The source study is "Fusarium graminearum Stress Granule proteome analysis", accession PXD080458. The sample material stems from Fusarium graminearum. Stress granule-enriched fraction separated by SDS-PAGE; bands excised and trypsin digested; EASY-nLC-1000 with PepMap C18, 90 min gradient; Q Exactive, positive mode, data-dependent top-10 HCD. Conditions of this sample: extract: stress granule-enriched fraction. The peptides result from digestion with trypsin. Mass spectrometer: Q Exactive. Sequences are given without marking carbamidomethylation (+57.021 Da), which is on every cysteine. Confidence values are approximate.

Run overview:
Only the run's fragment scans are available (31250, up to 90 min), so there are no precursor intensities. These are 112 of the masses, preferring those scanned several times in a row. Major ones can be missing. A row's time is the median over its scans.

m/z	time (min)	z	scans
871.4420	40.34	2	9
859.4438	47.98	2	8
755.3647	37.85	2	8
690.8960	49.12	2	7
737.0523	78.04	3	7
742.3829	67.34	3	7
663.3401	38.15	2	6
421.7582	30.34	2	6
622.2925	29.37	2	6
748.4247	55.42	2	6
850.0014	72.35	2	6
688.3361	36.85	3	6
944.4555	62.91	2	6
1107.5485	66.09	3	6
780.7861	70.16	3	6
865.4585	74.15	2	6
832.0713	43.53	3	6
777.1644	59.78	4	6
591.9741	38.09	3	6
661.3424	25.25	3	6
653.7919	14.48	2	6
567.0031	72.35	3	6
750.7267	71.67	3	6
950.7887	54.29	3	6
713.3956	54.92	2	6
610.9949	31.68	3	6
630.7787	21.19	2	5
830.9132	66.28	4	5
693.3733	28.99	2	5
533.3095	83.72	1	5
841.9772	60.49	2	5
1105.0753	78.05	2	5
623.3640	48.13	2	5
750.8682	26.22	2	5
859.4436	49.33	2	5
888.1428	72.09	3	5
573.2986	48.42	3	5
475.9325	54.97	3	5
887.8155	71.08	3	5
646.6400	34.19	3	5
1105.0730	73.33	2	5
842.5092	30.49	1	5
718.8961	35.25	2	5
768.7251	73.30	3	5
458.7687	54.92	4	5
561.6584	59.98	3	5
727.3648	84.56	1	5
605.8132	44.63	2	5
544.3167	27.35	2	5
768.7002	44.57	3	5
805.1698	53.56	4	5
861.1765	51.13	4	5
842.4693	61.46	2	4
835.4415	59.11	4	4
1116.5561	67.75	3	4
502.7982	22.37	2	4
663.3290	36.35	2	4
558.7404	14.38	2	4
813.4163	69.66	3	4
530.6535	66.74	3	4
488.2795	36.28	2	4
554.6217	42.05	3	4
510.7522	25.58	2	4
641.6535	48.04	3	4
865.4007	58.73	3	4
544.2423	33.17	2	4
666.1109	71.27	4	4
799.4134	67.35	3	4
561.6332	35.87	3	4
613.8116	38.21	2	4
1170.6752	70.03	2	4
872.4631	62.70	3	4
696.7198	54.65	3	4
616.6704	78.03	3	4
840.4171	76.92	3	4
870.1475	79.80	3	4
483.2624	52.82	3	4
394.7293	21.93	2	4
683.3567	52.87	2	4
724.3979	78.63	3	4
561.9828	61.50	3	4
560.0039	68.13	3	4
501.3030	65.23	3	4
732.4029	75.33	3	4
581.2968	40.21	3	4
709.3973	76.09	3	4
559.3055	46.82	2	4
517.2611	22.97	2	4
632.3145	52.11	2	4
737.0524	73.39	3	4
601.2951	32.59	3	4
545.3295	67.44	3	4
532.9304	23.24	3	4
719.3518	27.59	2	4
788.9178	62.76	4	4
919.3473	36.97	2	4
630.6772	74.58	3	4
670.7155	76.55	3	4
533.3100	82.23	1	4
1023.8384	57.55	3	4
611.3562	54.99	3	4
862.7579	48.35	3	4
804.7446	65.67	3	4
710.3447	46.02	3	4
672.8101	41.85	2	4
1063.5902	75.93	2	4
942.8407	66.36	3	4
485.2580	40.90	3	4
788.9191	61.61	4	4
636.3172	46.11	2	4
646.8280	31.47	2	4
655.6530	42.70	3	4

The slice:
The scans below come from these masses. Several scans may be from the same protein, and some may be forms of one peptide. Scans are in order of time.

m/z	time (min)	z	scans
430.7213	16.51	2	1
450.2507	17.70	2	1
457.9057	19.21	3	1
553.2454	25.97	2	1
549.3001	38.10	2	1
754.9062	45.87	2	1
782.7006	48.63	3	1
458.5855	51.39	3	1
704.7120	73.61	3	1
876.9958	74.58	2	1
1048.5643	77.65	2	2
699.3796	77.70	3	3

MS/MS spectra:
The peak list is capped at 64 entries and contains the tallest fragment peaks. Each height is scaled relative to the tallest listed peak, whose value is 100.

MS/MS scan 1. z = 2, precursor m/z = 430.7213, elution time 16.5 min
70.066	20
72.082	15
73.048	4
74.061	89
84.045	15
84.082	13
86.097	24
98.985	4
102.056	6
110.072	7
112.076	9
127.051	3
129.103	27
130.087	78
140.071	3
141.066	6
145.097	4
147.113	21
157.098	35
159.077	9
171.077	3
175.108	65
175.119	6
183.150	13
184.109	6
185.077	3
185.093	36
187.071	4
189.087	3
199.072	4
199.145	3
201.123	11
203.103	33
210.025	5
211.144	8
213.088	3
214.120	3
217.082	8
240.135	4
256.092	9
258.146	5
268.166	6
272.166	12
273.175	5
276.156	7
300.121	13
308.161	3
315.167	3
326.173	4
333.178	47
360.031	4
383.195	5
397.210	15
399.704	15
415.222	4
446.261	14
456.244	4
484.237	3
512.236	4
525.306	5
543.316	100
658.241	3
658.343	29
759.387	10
Annotated peaks: 147.113 [y1], 276.156 [y2], 333.178 [y3], 446.261 [y4], 543.316 [y5], 658.343 [y6], 759.387 [y7], 203.103 [b2], 129.103 [y1-H2O], 130.087 [y1-NH3], 258.146 [y2-H2O], 315.167 [y3-H2O], 525.306 [y5-H2O], 185.093 [b2-H2O], 300.121 [b3-H2O], 74.061 [a1], 175.108 [a2], 159.077 [int(GE-CO)], 183.150 [int(PI-CO)], 187.071 [int(GE)], 189.087 [int(TD-CO)], 199.072 [int(TD-H2O)], 211.144 [int(PI)], 213.088 [int(DP)], 217.082 [int(TD)], 268.166 [int(PIG)], 326.173 [int(DPI)], 383.195 [int(DPIG)], 397.210 [int(PIGE)], 70.066 [immonium P], 84.045 [immonium E-H2O], 84.082 [immonium K-NH3], 86.097 [immonium L/I], 102.056 [immonium E]
Match: TTDPIGEK
Match probability: 99%
Other possibilities: none close
Source protein: ATPase synthesis protein 25 (FUG_LOCUS89273, A0A2H3HAE3, Gibberella zeae)

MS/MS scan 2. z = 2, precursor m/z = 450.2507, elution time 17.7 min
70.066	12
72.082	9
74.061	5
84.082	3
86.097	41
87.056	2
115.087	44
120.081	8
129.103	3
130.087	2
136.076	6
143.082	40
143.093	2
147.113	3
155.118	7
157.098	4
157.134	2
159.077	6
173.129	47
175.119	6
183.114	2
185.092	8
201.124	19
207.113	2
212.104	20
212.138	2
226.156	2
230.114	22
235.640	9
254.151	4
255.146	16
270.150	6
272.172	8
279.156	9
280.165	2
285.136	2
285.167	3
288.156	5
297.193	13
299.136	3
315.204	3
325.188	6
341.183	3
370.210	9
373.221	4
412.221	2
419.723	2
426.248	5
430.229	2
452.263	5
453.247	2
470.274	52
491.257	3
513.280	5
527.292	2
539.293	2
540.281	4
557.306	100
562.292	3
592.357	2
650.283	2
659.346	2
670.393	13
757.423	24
Annotated peaks: 175.119 [y1], 272.172 [y2], 373.221 [y3], 470.274 [y4], 235.640 [y4^2], 557.306 [y5], 279.156 [y5^2], 670.393 [y6], 757.423 [y7], 143.082 [b2], 230.114 [b3], 430.229 [b5], 527.292 [b6], 255.146 [y2-NH3], 452.263 [y4-H2O], 453.247 [y4-NH3], 539.293 [y5-H2O], 540.281 [y5-NH3], 270.150 [y5-H2O^2], 370.210 [y7-H2O^2], 212.104 [b3-H2O], 325.188 [b4-H2O], 412.221 [b5-H2O], 115.087 [a2], 157.098 [int(SP-CO)], 159.077 [int(AS)], 173.129 [int(SI-CO)], 183.114 [int(SI-H2O)], 185.092 [int(SP)], 201.124 [int(SI)], 288.156 [int(SIS)], 70.066 [immonium P], 74.061 [immonium T], 86.097 [immonium L/I]
Match: AASISPTPR
Match probability: 99%
Other possibilities: none close
Source protein: ATPase synthesis protein 25 (FUG_LOCUS89273, A0A2H3HAE3, Gibberella zeae)

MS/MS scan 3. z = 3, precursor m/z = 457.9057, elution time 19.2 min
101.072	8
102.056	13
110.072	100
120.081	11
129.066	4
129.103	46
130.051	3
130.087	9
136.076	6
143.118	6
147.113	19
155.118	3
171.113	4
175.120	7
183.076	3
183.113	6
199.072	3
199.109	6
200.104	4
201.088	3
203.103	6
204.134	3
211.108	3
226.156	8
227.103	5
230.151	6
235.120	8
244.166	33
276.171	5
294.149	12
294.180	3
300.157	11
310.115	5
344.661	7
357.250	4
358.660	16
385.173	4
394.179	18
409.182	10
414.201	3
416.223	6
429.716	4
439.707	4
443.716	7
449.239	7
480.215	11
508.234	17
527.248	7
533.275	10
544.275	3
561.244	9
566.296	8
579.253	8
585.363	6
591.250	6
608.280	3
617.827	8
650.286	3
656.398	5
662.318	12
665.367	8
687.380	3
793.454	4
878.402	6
Annotated peaks: 147.113 [y1], 244.166 [y2], 357.250 [y3], 585.363 [y5], 656.398 [y6], 793.454 [y7], 617.827 [y11^2], 235.120 [b2], 579.253 [b5], 358.660 [b6^2], 394.179 [b7^2], 443.716 [b8^2], 508.234 [b9^2], 129.103 [y1-H2O], 130.087 [y1-NH3], 226.156 [y2-H2O], 561.244 [b5-H2O], 385.173 [b7-H2O^2], 143.118 [int(AV-CO)], 171.113 [int(AV)], 199.109 [int(PE-CO)], 227.103 [int(PE)], 300.157 [int(AVE)], 101.072 [immonium Q], 102.056 [immonium E], 110.072 [immonium H]
Match: HPESQHAVELPK
Match probability: 99%
Other possibilities: none close
Source protein: ATPase synthesis protein 25 (FUG_LOCUS89273, A0A2H3HAE3, Gibberella zeae)

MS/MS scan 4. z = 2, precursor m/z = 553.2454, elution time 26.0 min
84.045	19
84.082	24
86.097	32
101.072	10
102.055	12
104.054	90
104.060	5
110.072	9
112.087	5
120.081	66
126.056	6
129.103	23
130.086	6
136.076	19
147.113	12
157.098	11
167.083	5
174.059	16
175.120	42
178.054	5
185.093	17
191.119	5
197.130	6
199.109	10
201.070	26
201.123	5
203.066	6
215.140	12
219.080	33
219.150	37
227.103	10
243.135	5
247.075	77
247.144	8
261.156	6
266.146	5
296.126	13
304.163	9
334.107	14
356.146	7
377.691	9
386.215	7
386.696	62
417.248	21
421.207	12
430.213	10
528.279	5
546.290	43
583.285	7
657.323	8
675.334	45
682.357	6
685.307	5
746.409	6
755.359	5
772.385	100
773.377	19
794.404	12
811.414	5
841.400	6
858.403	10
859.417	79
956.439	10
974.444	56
Annotated peaks: 175.120 [y1], 304.163 [y2], 417.248 [y3], 546.290 [y4], 675.334 [y5], 772.385 [y6], 386.696 [y6^2], 859.417 [y7], 430.213 [y7^2], 974.444 [y8], 247.075 [b2], 334.107 [b3], 528.279 [y4-H2O], 657.323 [y5-H2O], 755.359 [y6-NH3], 377.691 [y6-H2O^2], 841.400 [y7-H2O], 421.207 [y7-H2O^2], 956.439 [y8-H2O], 219.080 [a2], 157.098 [int(SP-CO)], 167.083 [int(SP-H2O)], 185.093 [int(SP)], 199.109 [int(PE-CO)], 203.066 [int(DS)], 215.140 [int(EL-CO)], 227.103 [int(PE)], 243.135 [int(EL)], 356.146 [int(PEE)], 84.045 [immonium E-H2O], 86.097 [immonium L/I], 102.055 [immonium E], 104.054 [immonium M], 112.087 [immonium R-NH3]
Match: MDSPEELER
Match probability: 99%
Other possibilities: none close
Source protein: ATPase synthesis protein 25 (FUG_LOCUS89273, A0A2H3HAE3, Gibberella zeae)

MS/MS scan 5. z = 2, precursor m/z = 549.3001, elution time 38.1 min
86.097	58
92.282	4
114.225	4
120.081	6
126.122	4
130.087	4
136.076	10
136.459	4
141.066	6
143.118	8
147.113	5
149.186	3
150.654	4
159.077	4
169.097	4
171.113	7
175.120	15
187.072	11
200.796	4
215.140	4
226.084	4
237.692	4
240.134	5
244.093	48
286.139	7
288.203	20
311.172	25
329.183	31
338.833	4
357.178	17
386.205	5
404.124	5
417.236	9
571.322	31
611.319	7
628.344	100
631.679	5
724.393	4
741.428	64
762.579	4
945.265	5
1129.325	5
Annotated peaks: 175.120 [y1], 288.203 [y2], 571.322 [y5], 628.344 [y6], 741.428 [y7], 187.072 [b2], 244.093 [b3], 357.178 [b4], 611.319 [y6-NH3], 226.084 [b3-H2O], 159.077 [a2], 329.183 [a4], 143.118 [int(GL-CO)], 171.113 [int(GL)], 286.139 [int(DGL)], 86.097 [immonium L/I]
Match: ADGLIGPGELR
Match probability: 99%
Other possibilities: none close
Source protein: ATPase synthesis protein 25 (FUG_LOCUS89273, A0A2H3HAE3, Gibberella zeae)

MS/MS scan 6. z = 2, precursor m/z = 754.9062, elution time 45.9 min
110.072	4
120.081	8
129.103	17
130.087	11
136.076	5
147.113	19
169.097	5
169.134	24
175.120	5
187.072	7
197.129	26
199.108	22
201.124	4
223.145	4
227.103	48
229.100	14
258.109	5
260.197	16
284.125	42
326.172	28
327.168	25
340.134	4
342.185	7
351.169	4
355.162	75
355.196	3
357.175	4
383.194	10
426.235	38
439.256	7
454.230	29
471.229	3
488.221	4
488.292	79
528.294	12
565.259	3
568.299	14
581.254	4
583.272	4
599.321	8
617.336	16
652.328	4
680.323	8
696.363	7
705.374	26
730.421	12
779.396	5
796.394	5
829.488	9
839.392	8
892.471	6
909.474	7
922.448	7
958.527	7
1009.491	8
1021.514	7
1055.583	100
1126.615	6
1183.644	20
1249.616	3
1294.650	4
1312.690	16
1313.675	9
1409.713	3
Annotated peaks: 147.113 [y1], 260.197 [y2], 488.292 [y4], 617.336 [y5], 730.421 [y6], 829.488 [y7], 958.527 [y8], 1055.583 [y9], 528.294 [y9^2], 1126.615 [y10], 1183.644 [y11], 1312.690 [y12], 705.374 [y13^2], 197.129 [b2], 326.172 [b3], 383.194 [b4], 454.230 [b5], 680.323 [b7], 779.396 [b8], 892.471 [b9], 1021.514 [b10], 1249.616 [b12], 129.103 [y1-H2O], 130.087 [y1-NH3], 599.321 [y5-H2O], 696.363 [y13-H2O^2], 169.134 [a2], 355.196 [a4], 426.235 [a5], 652.328 [a7], 169.097 [int(AP)], 187.072 [int(EG)], 199.108 [int(PE-CO)], 227.103 [int(PE)], 229.100 [int(PM)], 258.109 [int(EGA)], 284.125 [int(PEG)], 342.185 [int(PMI)], 355.162 [int(PEGA)], 439.256 [int(PEVI)], 471.229 [int(IEPM)], 568.299 [int(PEVIE)], 581.254 [int(PEGAPE)]
Match: VPEGAPEVIEPMIK
Match probability: 99%
Other possibilities: none close
Source protein: ATPase synthesis protein 25 (FUG_LOCUS89273, A0A2H3HAE3, Gibberella zeae)

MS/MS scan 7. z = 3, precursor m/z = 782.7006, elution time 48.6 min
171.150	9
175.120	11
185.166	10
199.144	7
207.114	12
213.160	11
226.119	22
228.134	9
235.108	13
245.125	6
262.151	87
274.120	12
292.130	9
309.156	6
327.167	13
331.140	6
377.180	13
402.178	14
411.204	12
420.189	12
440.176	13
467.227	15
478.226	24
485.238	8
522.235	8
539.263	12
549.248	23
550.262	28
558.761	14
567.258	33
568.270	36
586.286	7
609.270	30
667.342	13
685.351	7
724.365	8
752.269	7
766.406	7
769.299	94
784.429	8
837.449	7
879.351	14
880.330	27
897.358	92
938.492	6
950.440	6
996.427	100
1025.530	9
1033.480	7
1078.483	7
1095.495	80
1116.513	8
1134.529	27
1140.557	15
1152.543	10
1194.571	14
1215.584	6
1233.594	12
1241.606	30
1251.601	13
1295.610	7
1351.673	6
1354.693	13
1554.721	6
Annotated peaks: 175.120 [y1], 262.151 [y2], 377.180 [y3], 478.226 [y4], 609.270 [y5], 769.299 [y6], 897.358 [y7], 996.427 [y8], 1095.495 [y9], 1194.571 [y10], 1295.610 [y11], 1554.721 [y14], 235.108 [b2], 292.130 [b3], 567.258 [b6], 950.440 [b10], 1152.543 [b12], 1251.601 [b13], 245.125 [y2-NH3], 752.269 [y6-NH3], 879.351 [y7-H2O], 880.330 [y7-NH3], 440.176 [y7-H2O^2], 274.120 [b3-H2O], 549.248 [b6-H2O], 1033.480 [b11-H2O], 1134.529 [b12-H2O], 1233.594 [b13-H2O], 207.114 [a2], 539.263 [a6], 171.150 [int(VV-CO)], 199.144 [int(VV)], 226.119 [int(PQ)], 228.134 [int(VQ)], 309.156 [int(PQT-H2O)], 327.167 [int(PQT)], 485.238 [int(PQTGT)], 586.286 [int(PQTGTT)]
Match: FSGFGAPQTGTTVVVQCMTDSR
Match probability: 99%
Other possibilities: none close
Source protein: ATPase synthesis protein 25 (FUG_LOCUS89273, A0A2H3HAE3, Gibberella zeae)

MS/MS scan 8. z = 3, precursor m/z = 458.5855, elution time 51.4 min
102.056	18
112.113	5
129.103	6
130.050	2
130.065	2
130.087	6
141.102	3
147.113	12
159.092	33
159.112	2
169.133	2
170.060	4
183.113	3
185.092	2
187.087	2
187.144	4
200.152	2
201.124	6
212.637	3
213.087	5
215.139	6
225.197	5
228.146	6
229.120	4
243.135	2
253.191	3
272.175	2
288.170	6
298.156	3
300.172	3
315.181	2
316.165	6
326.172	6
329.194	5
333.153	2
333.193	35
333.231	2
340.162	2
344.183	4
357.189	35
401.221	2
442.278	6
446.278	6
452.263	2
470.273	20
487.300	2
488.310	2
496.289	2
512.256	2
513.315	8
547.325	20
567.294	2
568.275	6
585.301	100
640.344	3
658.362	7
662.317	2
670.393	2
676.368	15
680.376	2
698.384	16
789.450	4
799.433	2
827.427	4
Annotated peaks: 147.113 [y1], 333.193 [y2], 446.278 [y3], 547.325 [y4], 676.368 [y5], 789.450 [y6], 228.146 [b2], 357.189 [b3], 470.273 [b4], 585.301 [b5], 698.384 [b6], 827.427 [b7], 129.103 [y1-H2O], 130.087 [y1-NH3], 315.181 [y2-H2O], 316.165 [y2-NH3], 658.362 [y5-H2O], 340.162 [b3-NH3], 452.263 [b4-H2O], 567.294 [b5-H2O], 568.275 [b5-NH3], 680.376 [b6-H2O], 200.152 [a2], 329.194 [a3], 442.278 [a4], 670.393 [a6], 799.433 [a7], 187.144 [int(TL-CO)], 201.124 [int(LD-CO)], 215.139 [int(TL)], 229.120 [int(LD)], 243.135 [int(EL)], 272.175 [int(LW-CO)], 300.172 [int(LW)], 326.172 [int(LET-H2O)], 344.183 [int(LET)], 401.221 [int(TLW)], 102.056 [immonium E], 159.092 [immonium W]
Match: RAELDLETLWK
Match probability: 99%
Other possibilities: none close
Source protein: ATPase synthesis protein 25 (FUG_LOCUS89273, A0A2H3HAE3, Gibberella zeae)

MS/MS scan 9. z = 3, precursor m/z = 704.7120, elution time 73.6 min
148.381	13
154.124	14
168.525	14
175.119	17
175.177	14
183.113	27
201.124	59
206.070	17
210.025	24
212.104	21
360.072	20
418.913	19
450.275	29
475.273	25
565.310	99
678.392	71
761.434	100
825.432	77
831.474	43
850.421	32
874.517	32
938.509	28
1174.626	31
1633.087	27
Annotated peaks: 175.119 [y1], 565.310 [y5], 678.392 [y6], 825.432 [y7], 938.509 [y8], 850.421 [b9], 1174.626 [b12], 761.434 [y7-CH4SO], 874.517 [y8-CH4SO], 201.124 [a2], 212.104 [int(PN)]
Match: EVDPPAALGPNLIM(+15.99)LFATAR
Match probability: 90%
Other possibilities: none close
Source protein: ATPase synthesis protein 25 (FUG_LOCUS89273, A0A2H3HAE3, Gibberella zeae)

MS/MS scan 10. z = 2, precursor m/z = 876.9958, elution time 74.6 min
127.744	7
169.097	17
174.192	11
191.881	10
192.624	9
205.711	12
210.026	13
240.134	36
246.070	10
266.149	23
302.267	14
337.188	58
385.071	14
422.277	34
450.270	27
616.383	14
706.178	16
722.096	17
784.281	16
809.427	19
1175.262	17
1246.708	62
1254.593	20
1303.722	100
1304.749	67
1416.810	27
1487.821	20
Annotated peaks: 809.427 [y7], 1246.708 [y11], 1303.722 [y12], 1416.810 [y13], 1487.821 [y14], 266.149 [b3], 337.188 [b4], 450.270 [b5], 422.277 [a5], 169.097 [int(PA)], 240.134 [int(PAA)]
Match: PPAALGPNLIMLFATAR
Match probability: 90%
Other possibilities: none close
Source protein: ATPase synthesis protein 25 (FUG_LOCUS89273, A0A2H3HAE3, Gibberella zeae)

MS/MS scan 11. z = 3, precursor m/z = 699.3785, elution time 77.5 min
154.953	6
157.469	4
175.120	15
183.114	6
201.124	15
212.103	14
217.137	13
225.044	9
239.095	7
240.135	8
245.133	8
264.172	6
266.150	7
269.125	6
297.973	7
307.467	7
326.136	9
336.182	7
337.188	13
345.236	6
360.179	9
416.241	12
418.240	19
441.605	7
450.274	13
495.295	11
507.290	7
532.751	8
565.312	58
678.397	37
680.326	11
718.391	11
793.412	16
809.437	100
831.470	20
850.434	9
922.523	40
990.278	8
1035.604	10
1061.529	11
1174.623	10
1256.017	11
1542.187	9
Compared with scan 9, this peptide measures about 16.00 Da lighter. Shared peaks include that scan's b9, b12, y1, y5 and y6. Moved by the same mass: that scan's y7 to 809.437, y8 to 922.523.
Annotated peaks: 175.120 [y1], 418.240 [y4], 565.312 [y5], 678.397 [y6], 809.437 [y7], 922.523 [y8], 1035.604 [y9], 680.326 [b7], 793.412 [b8], 850.434 [b9], 1061.529 [b11], 1174.623 [b12], 326.136 [b3-H2O], 201.124 [a2], 212.103 [int(PN)], 217.137 [int(IM-CO)], 240.135 [int(PAA)], 245.133 [int(IM)], 266.150 [int(PPA)], 269.125 [int(GPN)], 337.188 [int(PPAA)], 450.274 [int(PPAAL)]
Match: EVDPPAALGPNLIMLFATAR
Match probability: 99%
Other possibilities: none close
Source protein: ATPase synthesis protein 25 (FUG_LOCUS89273, A0A2H3HAE3, Gibberella zeae)

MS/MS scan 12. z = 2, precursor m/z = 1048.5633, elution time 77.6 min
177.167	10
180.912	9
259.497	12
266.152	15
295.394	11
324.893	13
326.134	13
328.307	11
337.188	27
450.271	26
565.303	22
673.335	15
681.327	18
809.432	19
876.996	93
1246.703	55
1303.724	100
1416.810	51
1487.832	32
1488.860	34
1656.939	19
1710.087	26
Against scan 10, this peptide measures about 343.13 Da heavier. Recurring here: scan 10's y7, y11, y12, y13 and y14.
Annotated peaks: 565.303 [y5], 809.432 [y7], 1246.703 [y11], 1303.724 [y12], 1416.810 [y13], 1487.832 [y14], 876.996 [y17^2], 326.134 [b3-H2O], 266.152 [int(PPA)], 337.188 [int(PPAA)], 450.271 [int(PPAAL)]
Match: EVDPPAALGPNLIMLFATAR
Match probability: 90%
Other possibilities: none close
Source protein: ATPase synthesis protein 25 (FUG_LOCUS89273, A0A2H3HAE3, Gibberella zeae)

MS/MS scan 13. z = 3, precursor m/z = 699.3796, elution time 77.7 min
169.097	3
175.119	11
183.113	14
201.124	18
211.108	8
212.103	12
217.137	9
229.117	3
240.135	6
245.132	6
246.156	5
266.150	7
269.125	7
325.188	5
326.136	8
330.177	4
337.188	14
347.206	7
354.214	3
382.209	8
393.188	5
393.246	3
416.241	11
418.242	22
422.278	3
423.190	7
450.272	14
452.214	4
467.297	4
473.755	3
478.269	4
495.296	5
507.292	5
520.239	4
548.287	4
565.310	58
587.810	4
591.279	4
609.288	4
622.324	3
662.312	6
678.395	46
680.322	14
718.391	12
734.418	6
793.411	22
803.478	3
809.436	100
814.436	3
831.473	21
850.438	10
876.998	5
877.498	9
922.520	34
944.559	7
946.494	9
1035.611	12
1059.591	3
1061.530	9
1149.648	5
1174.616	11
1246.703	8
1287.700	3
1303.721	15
Same precursor as scan 11 and at about the same time. The peaks in common include that scan's b12, y1, y4, y5, y6, y7, y8 and y9.
Annotated peaks: 175.119 [y1], 246.156 [y2], 347.206 [y3], 418.242 [y4], 565.310 [y5], 678.395 [y6], 809.436 [y7], 922.520 [y8], 1035.611 [y9], 1149.648 [y10], 1246.703 [y11], 1303.721 [y12], 876.998 [y17^2], 229.117 [b2], 609.288 [b6], 680.322 [b7], 793.411 [b8], 850.438 [b9], 1061.530 [b11], 1174.616 [b12], 1287.700 [b13], 330.177 [y3-NH3], 548.287 [y5-NH3], 211.108 [b2-H2O], 326.136 [b3-H2O], 423.190 [b4-H2O], 520.239 [b5-H2O], 591.279 [b6-H2O], 662.312 [b7-H2O], 201.124 [a2], 169.097 [int(PA)], 212.103 [int(PN)], 217.137 [int(IM-CO)], 240.135 [int(PAA)], 245.132 [int(IM)], 266.150 [int(PPA)], 269.125 [int(GPN)], 325.188 [int(PNL)], 337.188 [int(PPAA)], 382.209 [int(LGPN)], 450.272 [int(PPAAL)], 507.292 [int(PPAALG)], 877.498 [y17^2 M+1]
Match: EVDPPAALGPNLIMLFATAR
Match probability: 99%
Other possibilities: none close
Source protein: ATPase synthesis protein 25 (FUG_LOCUS89273, A0A2H3HAE3, Gibberella zeae)

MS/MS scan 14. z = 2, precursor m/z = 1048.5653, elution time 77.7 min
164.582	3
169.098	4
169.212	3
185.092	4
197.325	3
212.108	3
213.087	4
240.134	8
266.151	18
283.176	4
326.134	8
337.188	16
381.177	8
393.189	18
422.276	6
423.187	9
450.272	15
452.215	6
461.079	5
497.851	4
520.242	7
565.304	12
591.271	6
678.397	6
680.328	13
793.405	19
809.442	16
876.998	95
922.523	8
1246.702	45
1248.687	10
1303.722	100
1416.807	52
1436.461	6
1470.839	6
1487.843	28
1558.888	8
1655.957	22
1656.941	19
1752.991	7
Same neutral mass as scan 13, at another charge and at about the same time. Shared peaks include scan 13's b7, b8, y6, y7, y8, y11, y12 and y17^2.
Annotated peaks: 678.397 [y6], 809.442 [y7], 922.523 [y8], 1246.702 [y11], 1303.722 [y12], 1416.807 [y13], 1487.843 [y14], 1558.888 [y15], 1752.991 [y17], 876.998 [y17^2], 680.328 [b7], 793.405 [b8], 326.134 [b3-H2O], 423.187 [b4-H2O], 520.242 [b5-H2O], 169.098 [int(PA)], 185.092 [int(DP-CO)], 213.087 [int(DP)], 240.134 [int(PAA)], 266.151 [int(PPA)], 337.188 [int(PPAA)], 381.177 [int(DPPA)], 450.272 [int(PPAAL)]
Match: EVDPPAALGPNLIMLFATAR
Match probability: 99%
Other possibilities: none close
Source protein: ATPase synthesis protein 25 (FUG_LOCUS89273, A0A2H3HAE3, Gibberella zeae)

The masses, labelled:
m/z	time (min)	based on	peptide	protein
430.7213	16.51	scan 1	TTDPIGEK	ATPase synthesis protein 25 (A0A2H3HAE3)
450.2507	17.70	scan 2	AASISPTPR	ATPase synthesis protein 25 (A0A2H3HAE3)
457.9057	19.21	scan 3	HPESQHAVELPK	ATPase synthesis protein 25 (A0A2H3HAE3)
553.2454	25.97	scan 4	MDSPEELER	ATPase synthesis protein 25 (A0A2H3HAE3)
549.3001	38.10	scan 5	ADGLIGPGELR	ATPase synthesis protein 25 (A0A2H3HAE3)
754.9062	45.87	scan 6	VPEGAPEVIEPMIK	ATPase synthesis protein 25 (A0A2H3HAE3)
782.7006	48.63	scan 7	FSGFGAPQTGTTVVVQCMTDSR	ATPase synthesis protein 25 (A0A2H3HAE3)
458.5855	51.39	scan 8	RAELDLETLWK	ATPase synthesis protein 25 (A0A2H3HAE3)
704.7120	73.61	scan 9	EVDPPAALGPNLIM(+15.99)LFATAR	ATPase synthesis protein 25 (A0A2H3HAE3)
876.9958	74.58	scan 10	PPAALGPNLIMLFATAR	ATPase synthesis protein 25 (A0A2H3HAE3)
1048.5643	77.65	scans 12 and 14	EVDPPAALGPNLIMLFATAR	ATPase synthesis protein 25 (A0A2H3HAE3)
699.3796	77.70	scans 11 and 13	EVDPPAALGPNLIMLFATAR	ATPase synthesis protein 25 (A0A2H3HAE3)

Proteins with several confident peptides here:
- Scans 1, 2, 3, 4, 5, 6, 7, 8, 9, 10, 11, 12, 13 and 14: 10 peptides of ATPase synthesis protein 25 (FUG_LOCUS89273, A0A2H3HAE3, Gibberella zeae). These scans cover residues 53-69, 98-123, 141-160, 186-196, 251-283 and 301-309 of its 632 residues.